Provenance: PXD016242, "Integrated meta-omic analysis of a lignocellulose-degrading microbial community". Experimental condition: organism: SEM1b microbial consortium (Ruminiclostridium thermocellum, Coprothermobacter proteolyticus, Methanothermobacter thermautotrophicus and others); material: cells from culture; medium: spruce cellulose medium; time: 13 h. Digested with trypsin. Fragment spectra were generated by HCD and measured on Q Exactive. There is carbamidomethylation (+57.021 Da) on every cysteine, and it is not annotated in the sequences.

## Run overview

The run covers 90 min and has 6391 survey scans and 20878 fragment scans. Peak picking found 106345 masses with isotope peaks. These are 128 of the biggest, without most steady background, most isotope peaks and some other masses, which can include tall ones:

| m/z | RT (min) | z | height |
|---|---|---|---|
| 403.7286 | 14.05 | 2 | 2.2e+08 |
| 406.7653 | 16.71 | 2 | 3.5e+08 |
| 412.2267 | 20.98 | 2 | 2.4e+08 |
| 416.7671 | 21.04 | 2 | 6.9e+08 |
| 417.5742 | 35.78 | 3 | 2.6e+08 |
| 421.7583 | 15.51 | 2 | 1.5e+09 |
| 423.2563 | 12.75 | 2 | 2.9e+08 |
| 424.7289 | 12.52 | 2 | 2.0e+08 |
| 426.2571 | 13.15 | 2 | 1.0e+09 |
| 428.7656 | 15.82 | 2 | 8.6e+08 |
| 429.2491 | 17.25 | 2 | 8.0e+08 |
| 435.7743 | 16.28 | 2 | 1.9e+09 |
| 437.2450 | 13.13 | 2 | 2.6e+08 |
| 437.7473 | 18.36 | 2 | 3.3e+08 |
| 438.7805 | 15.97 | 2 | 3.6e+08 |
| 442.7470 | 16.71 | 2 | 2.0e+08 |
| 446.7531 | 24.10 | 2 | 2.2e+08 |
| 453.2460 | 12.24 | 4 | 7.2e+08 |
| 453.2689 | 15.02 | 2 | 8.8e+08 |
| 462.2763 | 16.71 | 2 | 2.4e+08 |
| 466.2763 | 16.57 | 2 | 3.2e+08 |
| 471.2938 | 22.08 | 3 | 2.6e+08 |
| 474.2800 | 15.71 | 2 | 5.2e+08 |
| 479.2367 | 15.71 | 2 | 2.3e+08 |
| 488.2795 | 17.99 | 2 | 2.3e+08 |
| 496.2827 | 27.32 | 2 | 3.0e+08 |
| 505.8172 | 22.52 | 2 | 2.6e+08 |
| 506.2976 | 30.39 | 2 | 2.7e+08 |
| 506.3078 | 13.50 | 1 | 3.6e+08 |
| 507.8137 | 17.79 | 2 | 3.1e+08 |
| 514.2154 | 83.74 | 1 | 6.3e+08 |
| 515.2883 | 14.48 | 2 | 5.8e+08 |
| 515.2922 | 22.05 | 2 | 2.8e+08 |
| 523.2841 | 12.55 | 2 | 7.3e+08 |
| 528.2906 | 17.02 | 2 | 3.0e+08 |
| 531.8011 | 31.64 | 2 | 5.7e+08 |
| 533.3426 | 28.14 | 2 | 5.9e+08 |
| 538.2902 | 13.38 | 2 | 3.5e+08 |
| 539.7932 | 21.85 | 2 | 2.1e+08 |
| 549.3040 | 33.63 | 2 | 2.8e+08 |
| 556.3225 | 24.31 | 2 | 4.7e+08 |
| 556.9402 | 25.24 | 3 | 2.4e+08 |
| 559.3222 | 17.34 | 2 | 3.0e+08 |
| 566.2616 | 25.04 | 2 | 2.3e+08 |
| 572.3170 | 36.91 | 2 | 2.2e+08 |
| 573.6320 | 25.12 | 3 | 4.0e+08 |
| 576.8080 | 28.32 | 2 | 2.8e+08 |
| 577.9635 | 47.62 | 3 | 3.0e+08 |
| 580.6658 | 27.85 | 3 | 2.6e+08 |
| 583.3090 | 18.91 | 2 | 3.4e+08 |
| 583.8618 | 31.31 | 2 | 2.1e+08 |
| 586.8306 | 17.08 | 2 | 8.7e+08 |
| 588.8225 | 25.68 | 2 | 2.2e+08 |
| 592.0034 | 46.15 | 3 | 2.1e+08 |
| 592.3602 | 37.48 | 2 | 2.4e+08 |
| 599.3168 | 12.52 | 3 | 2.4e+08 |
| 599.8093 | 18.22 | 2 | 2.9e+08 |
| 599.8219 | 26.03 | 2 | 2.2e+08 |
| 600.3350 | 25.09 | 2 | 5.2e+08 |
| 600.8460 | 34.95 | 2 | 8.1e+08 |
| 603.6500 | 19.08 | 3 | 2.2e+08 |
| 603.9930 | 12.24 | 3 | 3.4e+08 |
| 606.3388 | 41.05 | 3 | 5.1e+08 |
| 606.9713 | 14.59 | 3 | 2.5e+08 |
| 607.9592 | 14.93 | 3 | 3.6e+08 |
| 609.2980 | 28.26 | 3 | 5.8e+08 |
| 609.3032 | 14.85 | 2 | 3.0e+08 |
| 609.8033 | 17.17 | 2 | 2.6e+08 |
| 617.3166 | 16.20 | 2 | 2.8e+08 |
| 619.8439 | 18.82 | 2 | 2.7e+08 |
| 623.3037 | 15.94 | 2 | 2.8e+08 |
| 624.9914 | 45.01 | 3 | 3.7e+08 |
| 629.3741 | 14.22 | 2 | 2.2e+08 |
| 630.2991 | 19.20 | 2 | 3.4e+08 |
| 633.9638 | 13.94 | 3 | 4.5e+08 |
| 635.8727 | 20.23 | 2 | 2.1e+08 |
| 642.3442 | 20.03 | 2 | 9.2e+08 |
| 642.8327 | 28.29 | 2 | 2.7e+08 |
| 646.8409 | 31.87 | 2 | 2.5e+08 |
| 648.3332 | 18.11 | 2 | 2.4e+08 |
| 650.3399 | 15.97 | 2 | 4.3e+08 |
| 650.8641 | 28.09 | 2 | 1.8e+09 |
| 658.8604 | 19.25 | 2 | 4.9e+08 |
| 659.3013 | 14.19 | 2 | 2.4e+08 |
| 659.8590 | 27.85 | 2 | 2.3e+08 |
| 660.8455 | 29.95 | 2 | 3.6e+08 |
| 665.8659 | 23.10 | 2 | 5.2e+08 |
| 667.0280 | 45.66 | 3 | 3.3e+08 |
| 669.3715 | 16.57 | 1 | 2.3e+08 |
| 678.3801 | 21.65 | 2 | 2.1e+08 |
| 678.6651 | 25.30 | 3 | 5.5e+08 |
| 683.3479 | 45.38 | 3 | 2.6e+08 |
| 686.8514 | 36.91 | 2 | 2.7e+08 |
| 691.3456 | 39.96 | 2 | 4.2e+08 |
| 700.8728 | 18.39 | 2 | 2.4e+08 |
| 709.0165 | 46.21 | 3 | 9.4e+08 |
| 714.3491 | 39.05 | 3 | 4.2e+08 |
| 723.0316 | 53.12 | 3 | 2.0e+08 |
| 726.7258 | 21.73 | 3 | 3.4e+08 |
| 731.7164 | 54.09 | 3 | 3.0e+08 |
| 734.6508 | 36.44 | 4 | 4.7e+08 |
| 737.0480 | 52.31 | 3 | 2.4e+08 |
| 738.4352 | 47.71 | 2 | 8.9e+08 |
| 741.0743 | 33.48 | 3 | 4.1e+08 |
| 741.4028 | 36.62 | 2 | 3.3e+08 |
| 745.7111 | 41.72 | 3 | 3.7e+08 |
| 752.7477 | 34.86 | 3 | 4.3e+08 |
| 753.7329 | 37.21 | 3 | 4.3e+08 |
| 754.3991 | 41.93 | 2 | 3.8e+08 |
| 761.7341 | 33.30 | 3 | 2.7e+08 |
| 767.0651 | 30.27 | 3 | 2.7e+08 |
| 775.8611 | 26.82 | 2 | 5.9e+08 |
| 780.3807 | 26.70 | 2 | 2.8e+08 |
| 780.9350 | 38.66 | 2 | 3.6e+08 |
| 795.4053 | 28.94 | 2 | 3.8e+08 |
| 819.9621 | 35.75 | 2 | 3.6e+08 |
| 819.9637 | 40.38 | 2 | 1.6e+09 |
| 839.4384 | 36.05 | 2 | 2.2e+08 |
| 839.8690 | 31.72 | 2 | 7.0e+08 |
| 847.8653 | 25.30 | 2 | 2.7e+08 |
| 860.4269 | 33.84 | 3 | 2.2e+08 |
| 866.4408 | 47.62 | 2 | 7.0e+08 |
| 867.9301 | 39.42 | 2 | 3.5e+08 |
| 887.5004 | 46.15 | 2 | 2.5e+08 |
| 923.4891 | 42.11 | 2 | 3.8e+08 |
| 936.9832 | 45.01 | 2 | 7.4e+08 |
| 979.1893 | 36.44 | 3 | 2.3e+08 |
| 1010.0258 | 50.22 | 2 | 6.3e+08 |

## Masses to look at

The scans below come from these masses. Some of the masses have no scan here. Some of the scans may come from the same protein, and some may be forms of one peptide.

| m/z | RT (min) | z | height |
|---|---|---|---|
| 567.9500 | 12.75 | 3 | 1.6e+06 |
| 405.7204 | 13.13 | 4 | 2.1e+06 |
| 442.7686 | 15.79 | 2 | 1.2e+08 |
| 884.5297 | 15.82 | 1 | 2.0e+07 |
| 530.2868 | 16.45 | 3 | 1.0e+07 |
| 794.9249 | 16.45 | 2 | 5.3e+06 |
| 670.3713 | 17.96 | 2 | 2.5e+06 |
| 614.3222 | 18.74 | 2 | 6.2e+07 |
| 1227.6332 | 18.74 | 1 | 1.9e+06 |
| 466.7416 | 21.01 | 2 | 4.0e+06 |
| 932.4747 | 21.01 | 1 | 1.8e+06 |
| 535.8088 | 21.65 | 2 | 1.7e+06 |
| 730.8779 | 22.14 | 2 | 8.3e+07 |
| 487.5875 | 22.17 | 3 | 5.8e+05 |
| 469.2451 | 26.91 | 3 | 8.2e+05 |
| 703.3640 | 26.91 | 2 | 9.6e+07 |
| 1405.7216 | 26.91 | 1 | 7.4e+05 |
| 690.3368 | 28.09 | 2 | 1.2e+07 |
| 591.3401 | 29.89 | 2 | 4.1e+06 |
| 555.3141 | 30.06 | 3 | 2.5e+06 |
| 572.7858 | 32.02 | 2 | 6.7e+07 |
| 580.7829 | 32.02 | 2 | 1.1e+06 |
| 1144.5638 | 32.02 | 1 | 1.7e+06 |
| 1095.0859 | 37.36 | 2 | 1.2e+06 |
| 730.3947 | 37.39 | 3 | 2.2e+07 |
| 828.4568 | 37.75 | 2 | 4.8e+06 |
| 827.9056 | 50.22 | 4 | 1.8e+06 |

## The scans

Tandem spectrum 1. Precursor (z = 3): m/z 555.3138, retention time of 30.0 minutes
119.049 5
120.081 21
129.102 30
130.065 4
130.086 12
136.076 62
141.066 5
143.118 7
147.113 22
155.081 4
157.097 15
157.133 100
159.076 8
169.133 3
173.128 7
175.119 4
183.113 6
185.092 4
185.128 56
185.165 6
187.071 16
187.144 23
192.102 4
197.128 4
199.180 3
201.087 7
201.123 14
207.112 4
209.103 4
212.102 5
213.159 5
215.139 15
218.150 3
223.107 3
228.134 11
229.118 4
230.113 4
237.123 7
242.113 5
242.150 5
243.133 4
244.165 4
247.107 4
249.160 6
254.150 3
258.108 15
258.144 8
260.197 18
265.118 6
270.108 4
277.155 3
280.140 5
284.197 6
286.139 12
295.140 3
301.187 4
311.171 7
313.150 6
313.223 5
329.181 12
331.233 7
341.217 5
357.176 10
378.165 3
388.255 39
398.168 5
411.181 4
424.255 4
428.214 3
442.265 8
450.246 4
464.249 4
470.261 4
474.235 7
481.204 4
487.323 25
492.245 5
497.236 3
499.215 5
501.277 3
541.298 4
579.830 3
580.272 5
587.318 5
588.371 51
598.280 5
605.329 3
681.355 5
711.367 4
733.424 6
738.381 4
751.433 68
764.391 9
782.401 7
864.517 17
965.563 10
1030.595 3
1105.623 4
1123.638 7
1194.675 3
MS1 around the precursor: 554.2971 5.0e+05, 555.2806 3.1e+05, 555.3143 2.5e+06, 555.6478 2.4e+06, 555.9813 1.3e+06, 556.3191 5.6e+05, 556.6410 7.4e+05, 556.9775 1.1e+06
Fragment assignments:
F immonium	120.08
y1-H2O	129.10
y1-NH3	130.09
Y immonium	136.08
y1	147.11
y3²⁺	187.14
y4²⁺	244.17
y2	260.20
y5²⁺	301.19
y7²⁺	424.26
y4	487.32
b4	541.30
Likeliest peptide: RNNRYLFVNNLLK
Posterior probability: 35%
Could also be: VTQIMRDVGVPAHIK (confidence 20%)
More than one sequence is compatible with the scan.
From: Uncharacterized protein (MTH_1090, O27162, Methanothermobacter thermautotrophicus), if the peptide is right

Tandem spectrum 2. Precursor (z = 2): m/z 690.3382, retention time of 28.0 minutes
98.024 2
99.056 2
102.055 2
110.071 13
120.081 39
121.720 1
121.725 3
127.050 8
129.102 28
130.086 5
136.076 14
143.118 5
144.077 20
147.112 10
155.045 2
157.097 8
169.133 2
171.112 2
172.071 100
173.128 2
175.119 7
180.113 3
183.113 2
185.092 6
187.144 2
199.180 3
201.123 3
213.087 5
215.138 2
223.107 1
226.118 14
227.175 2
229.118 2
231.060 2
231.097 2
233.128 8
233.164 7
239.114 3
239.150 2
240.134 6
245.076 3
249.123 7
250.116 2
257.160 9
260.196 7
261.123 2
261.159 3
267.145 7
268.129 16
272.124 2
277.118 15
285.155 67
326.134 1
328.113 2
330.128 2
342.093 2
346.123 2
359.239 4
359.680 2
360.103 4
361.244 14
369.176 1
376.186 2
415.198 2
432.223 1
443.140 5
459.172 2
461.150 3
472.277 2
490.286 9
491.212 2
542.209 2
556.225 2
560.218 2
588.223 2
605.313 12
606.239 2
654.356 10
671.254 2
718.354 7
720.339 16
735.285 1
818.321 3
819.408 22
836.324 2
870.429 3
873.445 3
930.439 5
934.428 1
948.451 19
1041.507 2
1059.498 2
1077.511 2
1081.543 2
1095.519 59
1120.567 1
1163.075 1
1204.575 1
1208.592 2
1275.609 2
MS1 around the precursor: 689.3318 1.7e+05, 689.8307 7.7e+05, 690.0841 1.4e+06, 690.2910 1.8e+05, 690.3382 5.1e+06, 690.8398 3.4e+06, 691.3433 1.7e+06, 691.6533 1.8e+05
Fragment assignments:
E immonium	102.06
F immonium	120.08
y1-H2O	129.10
y1-NH3	130.09
internal GI-CO	143.12
a2	144.08
y1	147.11
b2-NH3	155.05
internal GI	171.11
b2	172.07
internal TL-CO	187.14
internal EV-CO	201.12
internal ET-H2O	213.09
internal TL	215.14
internal EV	229.12
internal DD	231.06
internal ET	231.10
internal IF-CO	233.16
internal DE	245.08
internal FE-CO	249.12
a3	257.16
y2	260.20
internal IF	261.16
b3-H2O	267.15
b3-NH3	268.13
internal FE	277.12
b3	285.16
internal DET-H2O	328.11
internal VDD	330.13
internal DDE-H2O	342.09
internal DET	346.12
internal DDE	360.10
y3	361.24
internal FEV	376.19
b4-NH3	415.20
b4	432.22
internal EVDD	459.17
internal DDET	461.15
y4-H2O	472.28
y4	490.29
internal FEVD	491.21
y5	605.31
y6	720.34
y7	819.41
y8-H2O	930.44
y8	948.45
y9-H2O	1077.51
y9	1095.52
y10	1208.59
Likeliest peptide: NGIFEVDDETLK
Posterior probability: 99%
From: 3-isopropylmalate dehydratase large subunit (leuC, L7VPK0, Thermoclostridium stercorarium)

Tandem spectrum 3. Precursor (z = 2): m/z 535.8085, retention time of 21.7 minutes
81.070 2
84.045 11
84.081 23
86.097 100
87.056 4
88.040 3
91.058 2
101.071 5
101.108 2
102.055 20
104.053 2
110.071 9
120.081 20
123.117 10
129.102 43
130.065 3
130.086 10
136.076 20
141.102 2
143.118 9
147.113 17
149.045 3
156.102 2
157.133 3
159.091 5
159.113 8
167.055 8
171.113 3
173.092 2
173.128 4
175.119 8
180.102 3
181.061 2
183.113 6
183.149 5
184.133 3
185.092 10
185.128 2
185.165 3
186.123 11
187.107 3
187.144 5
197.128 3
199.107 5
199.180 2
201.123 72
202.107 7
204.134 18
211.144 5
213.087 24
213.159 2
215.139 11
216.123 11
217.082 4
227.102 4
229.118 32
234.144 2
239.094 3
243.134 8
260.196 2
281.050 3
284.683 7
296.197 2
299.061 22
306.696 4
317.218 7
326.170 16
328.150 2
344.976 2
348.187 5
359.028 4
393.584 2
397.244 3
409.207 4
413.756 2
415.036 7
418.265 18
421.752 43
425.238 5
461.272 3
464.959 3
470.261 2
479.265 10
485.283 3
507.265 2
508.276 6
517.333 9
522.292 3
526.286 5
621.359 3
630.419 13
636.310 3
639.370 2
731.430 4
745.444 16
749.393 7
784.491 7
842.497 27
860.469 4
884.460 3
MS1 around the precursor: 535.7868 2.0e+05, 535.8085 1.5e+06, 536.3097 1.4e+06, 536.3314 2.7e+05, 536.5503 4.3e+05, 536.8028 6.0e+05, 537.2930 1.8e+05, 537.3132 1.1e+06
Fragment assignments:
E-H2O immonium	84.05
K-NH3 immonium	84.08
L/I immonium	86.10
D immonium	88.04
K immonium	101.11
E immonium	102.06
y1-H2O	129.10
y1-NH3	130.09
internal LG-CO	143.12
y1	147.11
internal LG	171.11
internal PD-CO	185.09
internal LV-CO	185.17
y2-H2O	186.12
y2-NH3	187.11
internal TL-CO	187.14
internal TL-H2O	197.13
internal EP-CO	199.11
a2	201.12
y2	204.13
internal PD	213.09
internal LV	213.16
internal TL	215.14
internal EP	227.10
b2	229.12
y3	317.22
b3	326.17
y4	418.27
y8²⁺	421.75
internal PDLV	425.24
y5	517.33
internal PDLVT	526.29
y6	630.42
internal PDLVTL	639.37
y7	745.44
y8	842.50
Likeliest peptide: VEPDLVTLGK
Posterior probability: 99%
From: Glutamate-1-semialdehyde 2,1-aminomutase (hemL, O26330, Methanothermobacter thermautotrophicus)

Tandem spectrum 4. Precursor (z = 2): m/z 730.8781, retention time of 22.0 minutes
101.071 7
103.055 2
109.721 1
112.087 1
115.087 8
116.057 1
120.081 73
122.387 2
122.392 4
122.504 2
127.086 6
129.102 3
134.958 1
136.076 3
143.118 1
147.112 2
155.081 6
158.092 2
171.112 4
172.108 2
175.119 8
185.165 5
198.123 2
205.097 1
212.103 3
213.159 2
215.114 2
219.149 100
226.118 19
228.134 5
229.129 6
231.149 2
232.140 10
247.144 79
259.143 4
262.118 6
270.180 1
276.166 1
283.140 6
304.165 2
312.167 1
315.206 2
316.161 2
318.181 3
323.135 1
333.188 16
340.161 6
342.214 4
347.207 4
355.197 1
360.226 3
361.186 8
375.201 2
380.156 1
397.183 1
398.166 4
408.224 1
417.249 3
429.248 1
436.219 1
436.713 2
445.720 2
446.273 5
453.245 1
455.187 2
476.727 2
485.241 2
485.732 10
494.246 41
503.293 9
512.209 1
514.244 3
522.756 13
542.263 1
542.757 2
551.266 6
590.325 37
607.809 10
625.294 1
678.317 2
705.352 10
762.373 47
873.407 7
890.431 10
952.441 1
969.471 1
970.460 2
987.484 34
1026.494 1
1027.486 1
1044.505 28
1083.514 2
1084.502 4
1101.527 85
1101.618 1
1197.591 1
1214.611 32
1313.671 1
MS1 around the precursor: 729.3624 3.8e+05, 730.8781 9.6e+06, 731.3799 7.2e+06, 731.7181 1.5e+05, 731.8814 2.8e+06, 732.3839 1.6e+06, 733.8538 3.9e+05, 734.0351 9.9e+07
Fragment assignments:
Q immonium	101.07
R-NH3 immonium	112.09
F immonium	120.08
internal GP-CO	127.09
internal IG-CO	143.12
internal GP	155.08
y1-NH3	158.09
internal IG	171.11
y1	175.12
internal VI-CO	185.17
internal PQ-CO	198.12
internal GGP	212.10
internal VI	213.16
y2-NH3	215.11
a2	219.15
internal PQ	226.12
internal IGG	228.13
y2	232.14
b2	247.14
internal VIG	270.18
internal GPQ	283.14
y3-NH3	316.16
y3	333.19
internal GGPQ	340.16
b3-H2O	342.21
b3	360.23
internal PQGD	398.17
b4	417.25
y4-NH3	429.25
y9-H2O²⁺	436.71
y9²⁺	445.72
y4	446.27
y10-H2O²⁺	485.24
y10-NH3²⁺	485.73
y10²⁺	494.25
y5	503.29
y11-NH3²⁺	514.24
y11²⁺	522.76
y12-H2O²⁺	542.26
y12-NH3²⁺	542.76
y12²⁺	551.27
y6	590.33
y13²⁺	607.81
y7	705.35
y8	762.37
y9-NH3	873.41
y9	890.43
y10-H2O	969.47
y10-NH3	970.46
y10	987.48
y11-H2O	1026.49
y11-NH3	1027.49
y11	1044.51
y12-H2O	1083.51
y12-NH3	1084.50
y12	1101.53
y13-NH3	1197.59
y13	1214.61
y14	1313.67
Likeliest peptide: FVIGGPQGDSGLTGR
Posterior probability: 99%
From: S-adenosylmethionine synthase (metK, A3DHM4, Acetivibrio thermocellus)

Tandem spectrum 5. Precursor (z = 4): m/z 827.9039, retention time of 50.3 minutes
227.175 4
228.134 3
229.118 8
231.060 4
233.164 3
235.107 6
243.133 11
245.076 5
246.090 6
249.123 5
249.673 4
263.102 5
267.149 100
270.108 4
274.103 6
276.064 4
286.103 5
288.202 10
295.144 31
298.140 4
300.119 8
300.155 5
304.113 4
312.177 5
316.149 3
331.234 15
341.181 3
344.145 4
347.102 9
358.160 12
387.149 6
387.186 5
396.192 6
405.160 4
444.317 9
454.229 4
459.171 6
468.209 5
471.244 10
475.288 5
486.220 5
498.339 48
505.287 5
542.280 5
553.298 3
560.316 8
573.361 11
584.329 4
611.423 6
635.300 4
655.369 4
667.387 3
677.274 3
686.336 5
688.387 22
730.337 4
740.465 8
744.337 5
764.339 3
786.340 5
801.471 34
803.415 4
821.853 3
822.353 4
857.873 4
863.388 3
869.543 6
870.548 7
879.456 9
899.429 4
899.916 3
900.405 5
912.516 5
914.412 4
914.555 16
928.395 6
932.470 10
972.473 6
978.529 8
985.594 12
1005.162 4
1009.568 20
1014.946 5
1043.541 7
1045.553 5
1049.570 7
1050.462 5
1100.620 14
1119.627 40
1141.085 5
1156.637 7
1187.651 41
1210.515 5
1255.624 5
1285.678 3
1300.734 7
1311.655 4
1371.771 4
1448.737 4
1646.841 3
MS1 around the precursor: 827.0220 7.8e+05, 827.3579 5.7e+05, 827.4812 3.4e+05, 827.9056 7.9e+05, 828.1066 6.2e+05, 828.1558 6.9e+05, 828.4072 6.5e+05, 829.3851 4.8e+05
Fragment assignments: nothing assigned
Likeliest peptide: unidentified

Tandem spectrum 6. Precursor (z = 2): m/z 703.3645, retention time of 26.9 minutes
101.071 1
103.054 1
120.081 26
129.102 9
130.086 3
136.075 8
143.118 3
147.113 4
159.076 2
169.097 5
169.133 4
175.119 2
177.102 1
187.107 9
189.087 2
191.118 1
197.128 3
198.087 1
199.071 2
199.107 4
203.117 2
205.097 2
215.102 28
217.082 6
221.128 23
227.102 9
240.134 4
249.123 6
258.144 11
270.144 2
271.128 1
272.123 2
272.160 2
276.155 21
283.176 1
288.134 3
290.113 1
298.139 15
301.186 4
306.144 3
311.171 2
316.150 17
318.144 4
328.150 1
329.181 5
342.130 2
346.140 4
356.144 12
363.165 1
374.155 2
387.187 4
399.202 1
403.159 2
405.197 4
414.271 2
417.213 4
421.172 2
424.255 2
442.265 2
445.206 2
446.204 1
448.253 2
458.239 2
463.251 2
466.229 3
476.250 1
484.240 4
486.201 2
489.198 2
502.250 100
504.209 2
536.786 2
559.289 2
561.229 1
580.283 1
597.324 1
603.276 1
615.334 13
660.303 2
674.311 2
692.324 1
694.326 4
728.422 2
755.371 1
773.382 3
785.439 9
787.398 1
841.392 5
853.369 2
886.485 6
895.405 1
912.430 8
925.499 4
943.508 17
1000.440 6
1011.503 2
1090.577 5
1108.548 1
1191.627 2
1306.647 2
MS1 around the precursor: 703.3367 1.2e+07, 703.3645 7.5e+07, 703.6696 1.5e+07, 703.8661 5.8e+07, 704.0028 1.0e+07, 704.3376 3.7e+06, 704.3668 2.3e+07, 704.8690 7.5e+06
Fragment assignments:
F immonium	120.08
y1-H2O	129.10
y1-NH3	130.09
y1	147.11
internal GT	159.08
internal FG-CO	177.10
a2	187.11
internal DT-CO	189.09
internal DT-H2O	199.07
internal PE-CO	199.11
internal FG	205.10
b2	215.10
internal DT	217.08
internal TF-CO	221.13
internal PE	227.10
internal TF	249.12
y2-H2O	258.14
internal TGI	272.16
y2	276.16
internal TFG-H2O	288.13
b3-H2O	298.14
internal TFG	306.14
b3	316.15
internal GTGI	329.18
internal PEE	356.14
internal FGTG	363.17
y3-H2O	387.19
y3	405.20
internal DTFG	421.17
b4-H2O	445.21
y9-H2O²⁺	463.25
y4-H2O	484.24
y4	502.25
y10-H2O²⁺	536.79
y5-H2O	597.32
b6-H2O	603.28
y5	615.33
b7-H2O	660.30
y6	728.42
b8-H2O	773.38
y7	785.44
y8	886.49
y9-H2O	925.50
y9	943.51
y10	1090.58
y11	1191.63
y12	1306.65
Likeliest peptide: VDTFGTGIIPEEK
Posterior probability: 99%
From: S-adenosylmethionine synthase (metK, A3DHM4, Acetivibrio thermocellus)

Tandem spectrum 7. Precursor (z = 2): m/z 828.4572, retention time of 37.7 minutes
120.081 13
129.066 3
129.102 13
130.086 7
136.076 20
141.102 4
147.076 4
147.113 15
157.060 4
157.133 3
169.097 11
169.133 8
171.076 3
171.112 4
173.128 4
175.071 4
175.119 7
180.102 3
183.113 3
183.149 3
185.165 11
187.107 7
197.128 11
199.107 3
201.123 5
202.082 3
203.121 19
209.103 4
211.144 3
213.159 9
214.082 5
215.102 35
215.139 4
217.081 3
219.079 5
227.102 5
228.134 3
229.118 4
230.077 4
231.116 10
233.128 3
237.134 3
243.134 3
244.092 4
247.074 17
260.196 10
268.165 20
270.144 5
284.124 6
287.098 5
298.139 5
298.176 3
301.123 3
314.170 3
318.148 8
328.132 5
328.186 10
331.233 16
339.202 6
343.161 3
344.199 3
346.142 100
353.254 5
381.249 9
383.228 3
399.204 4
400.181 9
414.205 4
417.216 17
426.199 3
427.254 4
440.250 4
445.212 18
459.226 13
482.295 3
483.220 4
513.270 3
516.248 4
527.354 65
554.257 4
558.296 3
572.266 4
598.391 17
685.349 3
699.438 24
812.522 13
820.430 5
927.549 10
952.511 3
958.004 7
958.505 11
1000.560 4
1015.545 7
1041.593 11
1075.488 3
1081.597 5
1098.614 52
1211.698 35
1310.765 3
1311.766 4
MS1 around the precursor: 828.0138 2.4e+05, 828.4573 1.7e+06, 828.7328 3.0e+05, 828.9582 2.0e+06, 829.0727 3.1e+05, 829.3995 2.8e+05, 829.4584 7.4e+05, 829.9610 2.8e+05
Fragment assignments:
y1-H2O	129.10
y1-NH3	130.09
internal AP-CO	141.10
y1	147.11
internal AP	169.10
internal PV-CO	169.13
internal LG	171.11
internal VL-CO	185.17
a2	187.11
internal PV	197.13
internal DI-CO	201.12
internal ND-CO	202.08
internal MV-CO	203.12
internal VL	213.16
b2	215.10
internal IT	215.14
internal DM-CO	219.08
internal DI	229.12
internal ND	230.08
internal MV	231.12
internal DM	247.07
y2	260.20
internal APV	268.17
internal TAP	270.14
internal GND	287.10
a3	318.15
b3-H2O	328.13
y3	331.23
internal APVA	339.20
internal NDI	343.16
internal MVL	344.20
b3	346.14
internal PVAI	381.25
internal ITAP	383.23
internal LGND	400.18
a4	417.22
b4	445.21
internal DMVL	459.23
y5	527.35
b5	558.30
y6	598.39
y7	699.44
y8	812.52
y9	927.55
y10	1041.59
y11-NH3	1081.60
y11	1098.61
y12	1211.70
y13	1310.77
y13 iso1	1311.77
Likeliest peptide: VDMVLGNDITAPVAIK
Posterior probability: 99%
From: 3-isopropylmalate dehydratase large subunit (leuC, L7VPK0, Thermoclostridium stercorarium)

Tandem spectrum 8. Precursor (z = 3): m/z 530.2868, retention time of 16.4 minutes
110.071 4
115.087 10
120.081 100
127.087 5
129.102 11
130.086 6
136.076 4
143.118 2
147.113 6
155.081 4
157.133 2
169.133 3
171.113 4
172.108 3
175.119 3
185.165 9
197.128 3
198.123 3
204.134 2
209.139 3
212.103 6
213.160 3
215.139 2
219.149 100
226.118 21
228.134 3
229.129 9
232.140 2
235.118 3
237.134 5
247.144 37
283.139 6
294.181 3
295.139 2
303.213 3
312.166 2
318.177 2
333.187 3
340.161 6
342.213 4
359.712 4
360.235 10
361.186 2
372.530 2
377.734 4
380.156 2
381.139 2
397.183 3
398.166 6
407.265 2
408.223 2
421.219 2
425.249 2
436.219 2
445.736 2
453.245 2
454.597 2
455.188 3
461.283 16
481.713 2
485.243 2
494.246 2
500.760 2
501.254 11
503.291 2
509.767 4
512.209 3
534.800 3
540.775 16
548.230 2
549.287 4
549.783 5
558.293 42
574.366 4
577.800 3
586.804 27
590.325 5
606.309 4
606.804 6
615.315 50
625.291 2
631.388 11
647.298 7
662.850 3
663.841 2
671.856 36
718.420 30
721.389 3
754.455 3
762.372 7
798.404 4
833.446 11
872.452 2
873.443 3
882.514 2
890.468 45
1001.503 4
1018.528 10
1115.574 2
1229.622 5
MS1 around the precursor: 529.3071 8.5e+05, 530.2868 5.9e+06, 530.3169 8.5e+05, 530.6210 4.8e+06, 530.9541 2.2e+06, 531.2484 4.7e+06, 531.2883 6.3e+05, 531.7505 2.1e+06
Against scan 4, the neutral mass is about 128.10 Da heavier. Shared peaks include scan 4's b2. Shifted by that mass: scan 4's y1 to 303.21 (y2 here), y3 to 461.28 (y4 here), y4 to 574.37 (y5 here), y5 to 631.39 (y6 here), y6 to 718.42 (y7 here).
Fragment assignments:
F immonium	120.08
internal GP-CO	127.09
y1-H2O	129.10
y1-NH3	130.09
internal IG-CO	143.12
y1	147.11
internal GP	155.08
internal IG	171.11
y3-NH3²⁺	172.11
internal VI-CO	185.17
internal LT-H2O	197.13
internal PQ-CO	198.12
internal GGP	212.10
internal VI	213.16
internal LT	215.14
a2	219.15
internal PQ	226.12
internal IGG	228.13
b2	247.14
internal GPQ	283.14
y2	303.21
internal GGPQ	340.16
b3-H2O	342.21
y7²⁺	359.71
internal PQGD	398.17
y8-H2O²⁺	408.22
y9²⁺	445.74
y4	461.28
y10-H2O²⁺	500.76
y10-NH3²⁺	501.25
y10²⁺	509.77
y11-H2O²⁺	549.29
y11-NH3²⁺	549.78
y11²⁺	558.29
y5	574.37
y12-H2O²⁺	577.80
y12²⁺	586.80
y13-H2O²⁺	606.31
y13-NH3²⁺	606.80
y13²⁺	615.32
y6	631.39
y14-H2O²⁺	662.85
y14²⁺	671.86
y7	718.42
y15²⁺	721.39
y8	833.45
y9-H2O	872.45
y9-NH3	873.44
y9	890.47
y10-NH3	1001.50
y10	1018.53
y11	1115.57
b13	1229.62
Likeliest peptide: FVIGGPQGDSGLTGRK
Posterior probability: 99%
From: S-adenosylmethionine synthase (metK, A3DHM4, Acetivibrio thermocellus)

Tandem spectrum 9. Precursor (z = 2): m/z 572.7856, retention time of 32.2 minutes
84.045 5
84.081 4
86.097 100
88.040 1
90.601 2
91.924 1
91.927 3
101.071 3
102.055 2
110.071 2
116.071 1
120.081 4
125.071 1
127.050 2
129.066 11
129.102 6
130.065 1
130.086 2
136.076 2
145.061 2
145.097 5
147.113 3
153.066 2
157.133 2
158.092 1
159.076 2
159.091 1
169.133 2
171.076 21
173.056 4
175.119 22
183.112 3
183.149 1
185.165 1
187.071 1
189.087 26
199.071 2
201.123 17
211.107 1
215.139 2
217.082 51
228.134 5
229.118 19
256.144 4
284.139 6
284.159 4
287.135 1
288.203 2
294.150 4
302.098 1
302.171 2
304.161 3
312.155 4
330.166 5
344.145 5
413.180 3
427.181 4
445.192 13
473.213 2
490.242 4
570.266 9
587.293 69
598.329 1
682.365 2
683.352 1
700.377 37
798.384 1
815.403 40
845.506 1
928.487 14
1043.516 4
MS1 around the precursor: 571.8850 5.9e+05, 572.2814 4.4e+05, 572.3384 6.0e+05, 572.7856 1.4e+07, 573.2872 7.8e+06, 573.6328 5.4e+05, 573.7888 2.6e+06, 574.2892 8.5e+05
Fragment assignments:
E-H2O immonium	84.05
L/I immonium	86.10
D immonium	88.04
E immonium	102.06
y1-NH3	158.09
W immonium	159.09
y1	175.12
a2	189.09
b2-H2O	199.07
internal DI-CO	201.12
b2	217.08
internal DI	229.12
internal PW-CO	256.14
internal PW	284.14
y2-NH3	287.14
y4²⁺	294.15
a3	302.17
y2	304.16
b3-H2O	312.16
b3	330.17
internal DID	344.15
internal PWE	413.18
b4-H2O	427.18
b4	445.19
y3-NH3	473.21
y3	490.24
y4-NH3	570.27
y4	587.29
y5-H2O	682.37
y5-NH3	683.35
y5	700.38
y6-NH3	798.38
y6	815.40
y7	928.49
y8	1043.52
Likeliest peptide: TDIDLPWER
Posterior probability: 99%
From: S-adenosylmethionine synthase (metK, A3DHM4, Acetivibrio thermocellus)

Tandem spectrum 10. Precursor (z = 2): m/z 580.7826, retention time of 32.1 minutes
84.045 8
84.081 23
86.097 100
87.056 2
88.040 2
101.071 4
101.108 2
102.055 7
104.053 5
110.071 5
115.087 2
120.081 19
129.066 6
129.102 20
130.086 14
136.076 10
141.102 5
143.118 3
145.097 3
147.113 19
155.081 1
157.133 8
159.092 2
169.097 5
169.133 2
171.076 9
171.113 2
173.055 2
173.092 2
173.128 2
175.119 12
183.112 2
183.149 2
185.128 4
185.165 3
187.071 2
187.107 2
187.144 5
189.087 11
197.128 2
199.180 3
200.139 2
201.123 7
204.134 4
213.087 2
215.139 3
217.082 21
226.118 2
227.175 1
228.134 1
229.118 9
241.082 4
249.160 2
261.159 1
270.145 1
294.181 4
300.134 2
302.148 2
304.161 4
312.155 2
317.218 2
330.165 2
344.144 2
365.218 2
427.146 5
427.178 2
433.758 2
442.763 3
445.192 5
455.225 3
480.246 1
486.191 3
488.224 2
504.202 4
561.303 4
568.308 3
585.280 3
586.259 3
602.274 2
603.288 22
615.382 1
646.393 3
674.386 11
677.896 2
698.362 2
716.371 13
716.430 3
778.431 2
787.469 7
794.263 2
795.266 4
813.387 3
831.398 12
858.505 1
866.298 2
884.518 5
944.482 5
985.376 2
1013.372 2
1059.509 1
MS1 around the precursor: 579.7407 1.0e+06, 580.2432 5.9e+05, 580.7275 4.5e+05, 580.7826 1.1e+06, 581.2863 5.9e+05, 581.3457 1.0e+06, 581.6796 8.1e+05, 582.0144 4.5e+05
Compared with scan 9, the neutral mass is about 15.99 Da heavier. Shared peaks include scan 9's b2, b3, b4, y1 and y2. Moved by the same mass, divided by the ion's charge: that scan's y4 to 603.29, y4²⁺ to 302.15, y5 to 716.37, y6 to 831.40, y7 to 944.48.
Fragment assignments:
E-H2O immonium	84.05
L/I immonium	86.10
D immonium	88.04
E immonium	102.06
W immonium	159.09
y1	175.12
a2	189.09
b2	217.08
y4²⁺	302.15
y2	304.16
b3-H2O	312.16
b3	330.17
internal DID	344.14
b4-H2O	427.18
b4	445.19
y3-H2O	488.22
y4-H2O	585.28
y4-NH3	586.26
y4	603.29
y5-H2O	698.36
y5	716.37
y6-H2O	813.39
y6	831.40
y7	944.48
y8	1059.51
Likeliest peptide: TDIDLPW[Oxidation]ER
Posterior probability: 70%
From: S-adenosylmethionine synthase (metK, A3DHM4, Acetivibrio thermocellus), if the peptide is right

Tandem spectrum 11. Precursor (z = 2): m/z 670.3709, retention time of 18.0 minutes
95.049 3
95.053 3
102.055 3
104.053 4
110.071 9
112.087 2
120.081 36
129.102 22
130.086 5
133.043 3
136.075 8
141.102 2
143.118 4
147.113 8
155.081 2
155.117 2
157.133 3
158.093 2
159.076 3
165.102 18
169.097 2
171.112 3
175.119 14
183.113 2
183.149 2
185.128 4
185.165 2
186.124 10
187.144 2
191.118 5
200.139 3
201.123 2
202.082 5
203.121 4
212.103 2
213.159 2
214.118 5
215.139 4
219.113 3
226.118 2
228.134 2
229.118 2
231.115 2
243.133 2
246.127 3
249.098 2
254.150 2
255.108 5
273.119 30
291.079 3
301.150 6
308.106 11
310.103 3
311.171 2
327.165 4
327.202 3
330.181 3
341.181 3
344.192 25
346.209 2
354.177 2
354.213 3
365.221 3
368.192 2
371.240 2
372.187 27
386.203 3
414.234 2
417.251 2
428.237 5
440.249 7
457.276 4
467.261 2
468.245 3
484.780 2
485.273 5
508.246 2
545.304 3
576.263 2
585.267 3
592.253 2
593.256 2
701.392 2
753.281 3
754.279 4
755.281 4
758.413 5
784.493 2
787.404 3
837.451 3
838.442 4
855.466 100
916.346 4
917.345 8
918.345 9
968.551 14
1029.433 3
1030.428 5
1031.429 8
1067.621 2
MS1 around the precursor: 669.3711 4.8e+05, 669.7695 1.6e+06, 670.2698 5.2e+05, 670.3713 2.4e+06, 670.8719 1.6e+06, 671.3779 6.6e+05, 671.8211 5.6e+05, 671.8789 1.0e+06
Fragment assignments:
R-NH3 immonium	112.09
y1-NH3	158.09
b2	159.08
y1	175.12
internal PGG	212.10
internal GGV	214.12
b3-H2O	255.11
b3	273.12
internal SNV	301.15
internal PGGV	311.17
internal NVL	327.20
a4	344.19
b4-H2O	354.18
y3-NH3	354.21
y3	371.24
b4	372.19
internal SNVL	414.23
y9²⁺	428.24
a5	457.28
b5-H2O	467.26
b5-NH3	468.25
y10²⁺	484.78
b5	485.27
y5	545.30
y7	701.39
y8	758.41
y9-H2O	837.45
y9-NH3	838.44
y9	855.47
y10	968.55
y11	1067.62
Likeliest peptide: ASNVLPGGVSSPVR
Posterior probability: 99%
From: Glutamate-1-semialdehyde 2,1-aminomutase (hemL, O26330, Methanothermobacter thermautotrophicus)

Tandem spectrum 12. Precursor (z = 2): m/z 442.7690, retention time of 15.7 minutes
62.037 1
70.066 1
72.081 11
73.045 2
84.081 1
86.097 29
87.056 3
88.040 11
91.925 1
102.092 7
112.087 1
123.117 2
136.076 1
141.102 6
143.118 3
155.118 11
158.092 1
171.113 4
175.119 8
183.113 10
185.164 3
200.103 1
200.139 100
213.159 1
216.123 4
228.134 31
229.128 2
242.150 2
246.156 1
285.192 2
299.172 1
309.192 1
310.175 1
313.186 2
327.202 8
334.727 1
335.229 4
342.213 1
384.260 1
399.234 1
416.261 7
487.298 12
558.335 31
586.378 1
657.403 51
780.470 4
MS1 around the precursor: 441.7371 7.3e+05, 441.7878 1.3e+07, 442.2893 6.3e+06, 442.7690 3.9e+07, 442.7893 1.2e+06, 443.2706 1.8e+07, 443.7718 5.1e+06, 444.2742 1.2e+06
Fragment assignments:
V immonium	72.08
L/I immonium	86.10
a1	87.06
R-NH3 immonium	112.09
internal VA-CO	143.12
y1-NH3	158.09
internal VA	171.11
y1	175.12
internal IV-CO	185.16
internal AAG	200.10
a2	200.14
internal IV	213.16
b2	228.13
y2-NH3	229.13
internal VAA	242.15
y2	246.16
internal VAAG	299.17
b3-H2O	309.19
b3-NH3	310.18
internal AAGL	313.19
b3	327.20
y3-NH3	342.21
y4-NH3	399.23
y4	416.26
y5	487.30
y6	558.34
y7	657.40
Likeliest peptide: NIVAAGLAR
Posterior probability: 99%
From: S-adenosylmethionine synthase (metK, A3DHM4, Acetivibrio thermocellus)

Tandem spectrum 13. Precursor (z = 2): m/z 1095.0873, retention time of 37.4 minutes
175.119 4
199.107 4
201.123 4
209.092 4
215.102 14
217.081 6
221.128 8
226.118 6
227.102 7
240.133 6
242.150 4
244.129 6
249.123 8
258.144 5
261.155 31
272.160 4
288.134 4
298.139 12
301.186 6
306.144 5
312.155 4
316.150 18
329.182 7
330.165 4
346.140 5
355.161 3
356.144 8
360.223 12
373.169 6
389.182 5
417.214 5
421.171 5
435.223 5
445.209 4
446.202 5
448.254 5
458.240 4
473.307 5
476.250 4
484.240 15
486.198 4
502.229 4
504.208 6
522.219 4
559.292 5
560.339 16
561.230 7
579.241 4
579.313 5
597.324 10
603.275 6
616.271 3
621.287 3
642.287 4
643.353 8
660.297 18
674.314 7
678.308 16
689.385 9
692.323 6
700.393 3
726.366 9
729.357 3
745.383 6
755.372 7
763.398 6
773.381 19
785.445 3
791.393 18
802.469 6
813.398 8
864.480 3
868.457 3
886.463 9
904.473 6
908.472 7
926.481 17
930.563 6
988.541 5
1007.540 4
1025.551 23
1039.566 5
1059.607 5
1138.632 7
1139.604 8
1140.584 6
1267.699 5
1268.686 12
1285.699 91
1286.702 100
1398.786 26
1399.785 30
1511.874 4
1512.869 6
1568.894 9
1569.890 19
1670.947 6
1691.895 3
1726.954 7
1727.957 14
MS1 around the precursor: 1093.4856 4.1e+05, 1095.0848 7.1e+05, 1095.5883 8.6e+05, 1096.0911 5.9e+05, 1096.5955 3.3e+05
Relative to scan 6, the neutral mass is about 783.45 Da heavier. The peaks in common include scan 6's b2 and b3. Moved by the same mass: scan 6's y1 to 930.56 (y8 here), y2 to 1059.61 (y9 here), y4 to 1285.70 (y11 here), y5 to 1398.79 (y12 here), y6 to 1511.87 (y13 here).
Fragment assignments:
internal PE-CO	199.11
internal SL	201.12
internal PE-H2O	209.09
b2	215.10
internal DT	217.08
internal TF-CO	221.13
internal PE	227.10
internal EK-H2O	240.13
y2-NH3	244.13
internal TF	249.12
internal EK	258.14
y2	261.16
internal TGI	272.16
internal TFG-H2O	288.13
b3-H2O	298.14
internal TFG	306.14
internal IES-H2O	312.16
b3	316.15
internal GTGI	329.18
internal IES	330.17
internal PEE	356.14
y3	360.22
internal DTFG	421.17
b4-H2O	445.21
y4	473.31
internal PEEK	484.24
b5-H2O	502.23
y5	560.34
internal PEEKI	597.32
b6-H2O	603.28
b6	621.29
y11²⁺	643.35
b7-H2O	660.30
b7	678.31
y6	689.39
internal PEEKIE	726.37
a8	763.40
b8-H2O	773.38
y7-NH3	785.45
b8	791.39
y7	802.47
b9-H2O	886.46
b9	904.47
y8	930.56
y9	1059.61
y11-H2O	1267.70
y11	1285.70
y11 iso1	1286.70
y12	1398.79
y12 iso1	1399.79
y13	1511.87
y13 iso1	1512.87
y14	1568.89
y16	1726.95
y16 iso1	1727.96
Likeliest peptide: VDTFGTGIIPEEKIESLVNK
Posterior probability: 99%
From: S-adenosylmethionine synthase (metK, A3DHM4, Acetivibrio thermocellus)

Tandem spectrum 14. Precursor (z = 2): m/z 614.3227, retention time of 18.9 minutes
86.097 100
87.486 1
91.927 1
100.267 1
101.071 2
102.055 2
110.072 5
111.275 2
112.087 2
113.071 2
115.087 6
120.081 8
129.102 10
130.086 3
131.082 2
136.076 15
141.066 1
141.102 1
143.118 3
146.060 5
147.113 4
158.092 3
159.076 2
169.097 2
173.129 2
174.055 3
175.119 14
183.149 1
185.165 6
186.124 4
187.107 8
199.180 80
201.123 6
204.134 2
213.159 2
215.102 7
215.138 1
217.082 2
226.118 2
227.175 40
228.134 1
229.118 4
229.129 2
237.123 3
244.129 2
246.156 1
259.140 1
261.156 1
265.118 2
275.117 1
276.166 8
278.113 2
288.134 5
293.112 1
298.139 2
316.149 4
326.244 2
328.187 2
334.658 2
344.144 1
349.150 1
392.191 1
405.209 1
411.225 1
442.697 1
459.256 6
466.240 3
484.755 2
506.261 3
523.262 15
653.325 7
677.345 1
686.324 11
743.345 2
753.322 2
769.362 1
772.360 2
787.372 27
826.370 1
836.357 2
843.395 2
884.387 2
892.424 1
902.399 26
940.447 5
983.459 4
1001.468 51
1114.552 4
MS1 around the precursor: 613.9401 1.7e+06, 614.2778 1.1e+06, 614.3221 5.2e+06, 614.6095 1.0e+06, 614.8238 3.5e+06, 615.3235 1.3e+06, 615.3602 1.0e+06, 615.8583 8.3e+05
Fragment assignments:
L/I immonium	86.10
R-NH3 immonium	112.09
Y immonium	136.08
y1-NH3	158.09
y1	175.12
internal IV-CO	185.17
internal VD-CO	187.11
a2	199.18
internal IV	213.16
internal VD	215.10
internal DT	217.08
b2	227.18
y2-NH3	229.13
internal TY-CO	237.12
y2	246.16
internal TY	265.12
internal YGG	278.11
internal VDT-H2O	298.14
internal VDT	316.15
b3	326.24
internal IVD	328.19
internal GGYA	349.15
y3-NH3	392.19
y8-H2O²⁺	442.70
y4	466.24
y5	523.26
y6	686.32
y7-H2O	769.36
y7	787.37
y8-H2O	884.39
y8	902.40
y9-H2O	983.46
y9	1001.47
y10	1114.55
Likeliest peptide: IIVDTYGGYAR
Posterior probability: 99%
From: S-adenosylmethionine synthase (metK, A3DHM4, Acetivibrio thermocellus)

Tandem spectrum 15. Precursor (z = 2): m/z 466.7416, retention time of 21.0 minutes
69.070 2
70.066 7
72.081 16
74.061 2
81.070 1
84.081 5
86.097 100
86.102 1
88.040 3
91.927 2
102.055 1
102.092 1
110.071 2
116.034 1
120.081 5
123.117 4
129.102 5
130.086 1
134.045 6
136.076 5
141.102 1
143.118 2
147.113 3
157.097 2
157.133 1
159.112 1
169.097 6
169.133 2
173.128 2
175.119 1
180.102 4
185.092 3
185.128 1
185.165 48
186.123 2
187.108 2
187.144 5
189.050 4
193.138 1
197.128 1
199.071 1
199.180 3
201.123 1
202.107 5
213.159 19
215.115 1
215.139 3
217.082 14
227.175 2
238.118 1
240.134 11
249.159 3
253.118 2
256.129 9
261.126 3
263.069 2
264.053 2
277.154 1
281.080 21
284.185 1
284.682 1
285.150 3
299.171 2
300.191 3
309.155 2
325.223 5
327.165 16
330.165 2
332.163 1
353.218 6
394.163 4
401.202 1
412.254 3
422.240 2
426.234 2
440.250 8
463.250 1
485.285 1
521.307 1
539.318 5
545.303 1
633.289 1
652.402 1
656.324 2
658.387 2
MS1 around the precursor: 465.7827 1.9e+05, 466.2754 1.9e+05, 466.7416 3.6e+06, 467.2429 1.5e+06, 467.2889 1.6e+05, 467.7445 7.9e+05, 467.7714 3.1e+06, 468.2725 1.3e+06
Fragment assignments:
P immonium	70.07
V immonium	72.08
L/I immonium	86.10
D immonium	88.04
y1-H2O	116.03
y1	134.05
internal PA-CO	141.10
internal SP-CO	157.10
internal AI-CO	157.13
internal VS-CO	159.11
internal PA	169.10
internal SP	185.09
internal AI	185.13
a2	185.17
internal VS	187.11
b2	213.16
y2-CH4SO	217.08
internal SPA-H2O	238.12
internal PAA	240.13
internal SPA	256.13
internal IM[Oxidation]	261.13
y2-H2O	263.07
y2	281.08
b3	300.19
internal SPAA	327.17
y3-CH4SO	330.17
internal AIM[Oxidation]	332.16
internal PAAI	353.22
y3	394.16
y4-CH4SO	401.20
b6-H2O	521.31
b6	539.32
y6	633.29
b7	652.40
y7-CH4SO	656.32
Likeliest peptide: IVSPAAIM[Oxidation]D
Posterior probability: 99%
From: 3-isopropylmalate dehydratase large subunit (leuC, L7VPK0, Thermoclostridium stercorarium)

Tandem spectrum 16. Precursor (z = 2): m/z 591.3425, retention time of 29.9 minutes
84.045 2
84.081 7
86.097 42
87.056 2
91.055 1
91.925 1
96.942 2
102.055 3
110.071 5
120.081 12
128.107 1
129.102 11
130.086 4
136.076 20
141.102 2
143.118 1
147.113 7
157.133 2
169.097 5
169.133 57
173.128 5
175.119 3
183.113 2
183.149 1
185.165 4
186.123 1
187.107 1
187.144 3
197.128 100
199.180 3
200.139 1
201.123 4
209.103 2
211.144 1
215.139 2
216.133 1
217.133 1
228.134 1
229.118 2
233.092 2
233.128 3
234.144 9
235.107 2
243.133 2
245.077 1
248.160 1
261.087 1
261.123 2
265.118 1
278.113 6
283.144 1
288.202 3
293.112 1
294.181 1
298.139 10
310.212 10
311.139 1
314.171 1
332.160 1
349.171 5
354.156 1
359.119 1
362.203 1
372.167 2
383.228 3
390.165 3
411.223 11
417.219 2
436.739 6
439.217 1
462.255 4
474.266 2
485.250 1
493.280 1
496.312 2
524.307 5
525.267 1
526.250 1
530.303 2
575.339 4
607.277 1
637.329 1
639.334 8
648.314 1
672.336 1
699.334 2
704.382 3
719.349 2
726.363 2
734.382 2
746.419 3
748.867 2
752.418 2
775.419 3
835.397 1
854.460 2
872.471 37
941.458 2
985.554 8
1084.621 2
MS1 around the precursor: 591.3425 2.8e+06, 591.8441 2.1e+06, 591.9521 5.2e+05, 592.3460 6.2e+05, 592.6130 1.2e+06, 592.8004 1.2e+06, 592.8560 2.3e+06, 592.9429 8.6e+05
Fragment assignments:
E-H2O immonium	84.05
K-NH3 immonium	84.08
L/I immonium	86.10
E immonium	102.06
y1-H2O	129.10
y1-NH3	130.09
internal PA-CO	141.10
y1	147.11
internal PA	169.10
a2	169.13
internal IP-CO	183.15
b2	197.13
internal LD-CO	201.12
internal IP	211.14
internal EL-CO	215.14
y2-H2O	216.13
internal LD	229.12
y2	234.14
internal EL	243.13
internal PAE	298.14
b3	310.21
internal AEL	314.17
y3	349.17
internal IPAE	411.22
y8²⁺	436.74
y4	462.26
y9²⁺	493.28
internal PAELL	524.31
y5	575.34
internal PAELLD	639.33
y6	704.38
y7	775.42
y8-H2O	854.46
y8	872.47
y9	985.55
y10	1084.62
Likeliest peptide: PVIPAELLDSK
Posterior probability: 99%
From: S-adenosylmethionine synthase (metK, A3DHM4, Acetivibrio thermocellus)

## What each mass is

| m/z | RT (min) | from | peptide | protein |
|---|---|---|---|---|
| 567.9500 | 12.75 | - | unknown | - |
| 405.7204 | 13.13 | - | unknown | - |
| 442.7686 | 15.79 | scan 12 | NIVAAGLAR | metK |
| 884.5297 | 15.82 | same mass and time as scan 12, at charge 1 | NIVAAGLAR | metK |
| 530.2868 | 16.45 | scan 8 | FVIGGPQGDSGLTGRK | metK |
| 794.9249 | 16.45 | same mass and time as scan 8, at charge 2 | FVIGGPQGDSGLTGRK | metK |
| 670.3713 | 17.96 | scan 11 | ASNVLPGGVSSPVR | hemL |
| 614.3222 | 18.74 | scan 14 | IIVDTYGGYAR | metK |
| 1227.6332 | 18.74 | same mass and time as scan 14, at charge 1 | IIVDTYGGYAR | metK |
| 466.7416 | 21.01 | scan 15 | IVSPAAIM[Oxidation]D | leuC |
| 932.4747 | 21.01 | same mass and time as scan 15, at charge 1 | IVSPAAIM[Oxidation]D | leuC |
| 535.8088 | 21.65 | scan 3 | VEPDLVTLGK | hemL |
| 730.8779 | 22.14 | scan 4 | FVIGGPQGDSGLTGR | metK |
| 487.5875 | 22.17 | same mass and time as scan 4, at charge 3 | FVIGGPQGDSGLTGR | metK |
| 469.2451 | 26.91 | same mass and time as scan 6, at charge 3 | VDTFGTGIIPEEK | metK |
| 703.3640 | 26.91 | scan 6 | VDTFGTGIIPEEK | metK |
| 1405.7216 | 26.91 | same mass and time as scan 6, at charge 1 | VDTFGTGIIPEEK | metK |
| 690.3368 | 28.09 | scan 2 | NGIFEVDDETLK | leuC |
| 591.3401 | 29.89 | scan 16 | PVIPAELLDSK | metK |
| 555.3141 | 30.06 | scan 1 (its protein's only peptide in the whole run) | RNNRYLFVNNLLK (only a guess) | Uncharacterized protein (O27162), if the peptide is right (rests on one peptide) |
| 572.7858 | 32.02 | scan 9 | TDIDLPWER | metK |
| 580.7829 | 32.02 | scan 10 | TDIDLPW[Oxidation]ER (uncertain) | metK, if the peptide is right |
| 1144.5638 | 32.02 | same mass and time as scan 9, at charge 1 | TDIDLPWER | metK |
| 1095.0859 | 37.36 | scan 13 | VDTFGTGIIPEEKIESLVNK | metK |
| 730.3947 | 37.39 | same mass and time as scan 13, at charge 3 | VDTFGTGIIPEEKIESLVNK | metK |
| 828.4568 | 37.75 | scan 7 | VDMVLGNDITAPVAIK | leuC |
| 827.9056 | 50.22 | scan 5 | unknown | - |

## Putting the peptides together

- Scans 2, 7 and 15: 3 peptides of 3-isopropylmalate dehydratase large subunit (leuC, L7VPK0, Thermoclostridium stercorarium). These scans cover residues 29-44, 225-236 and 413-421 of its 421 residues.
- Scans 3 and 11: 2 peptides of Glutamate-1-semialdehyde 2,1-aminomutase (hemL, O26330, Methanothermobacter thermautotrophicus). These scans cover residues 10-23 and 250-259 of its 420 residues.
- Scans 4, 6, 8, 9, 12, 13, 14 and 16: 8 peptides of S-adenosylmethionine synthase (metK, A3DHM4, Acetivibrio thermocellus). These scans cover residues 221-231, 242-268, 296-304, 324-343 and 375-383 of its 397 residues. Scan 10 may belong here too.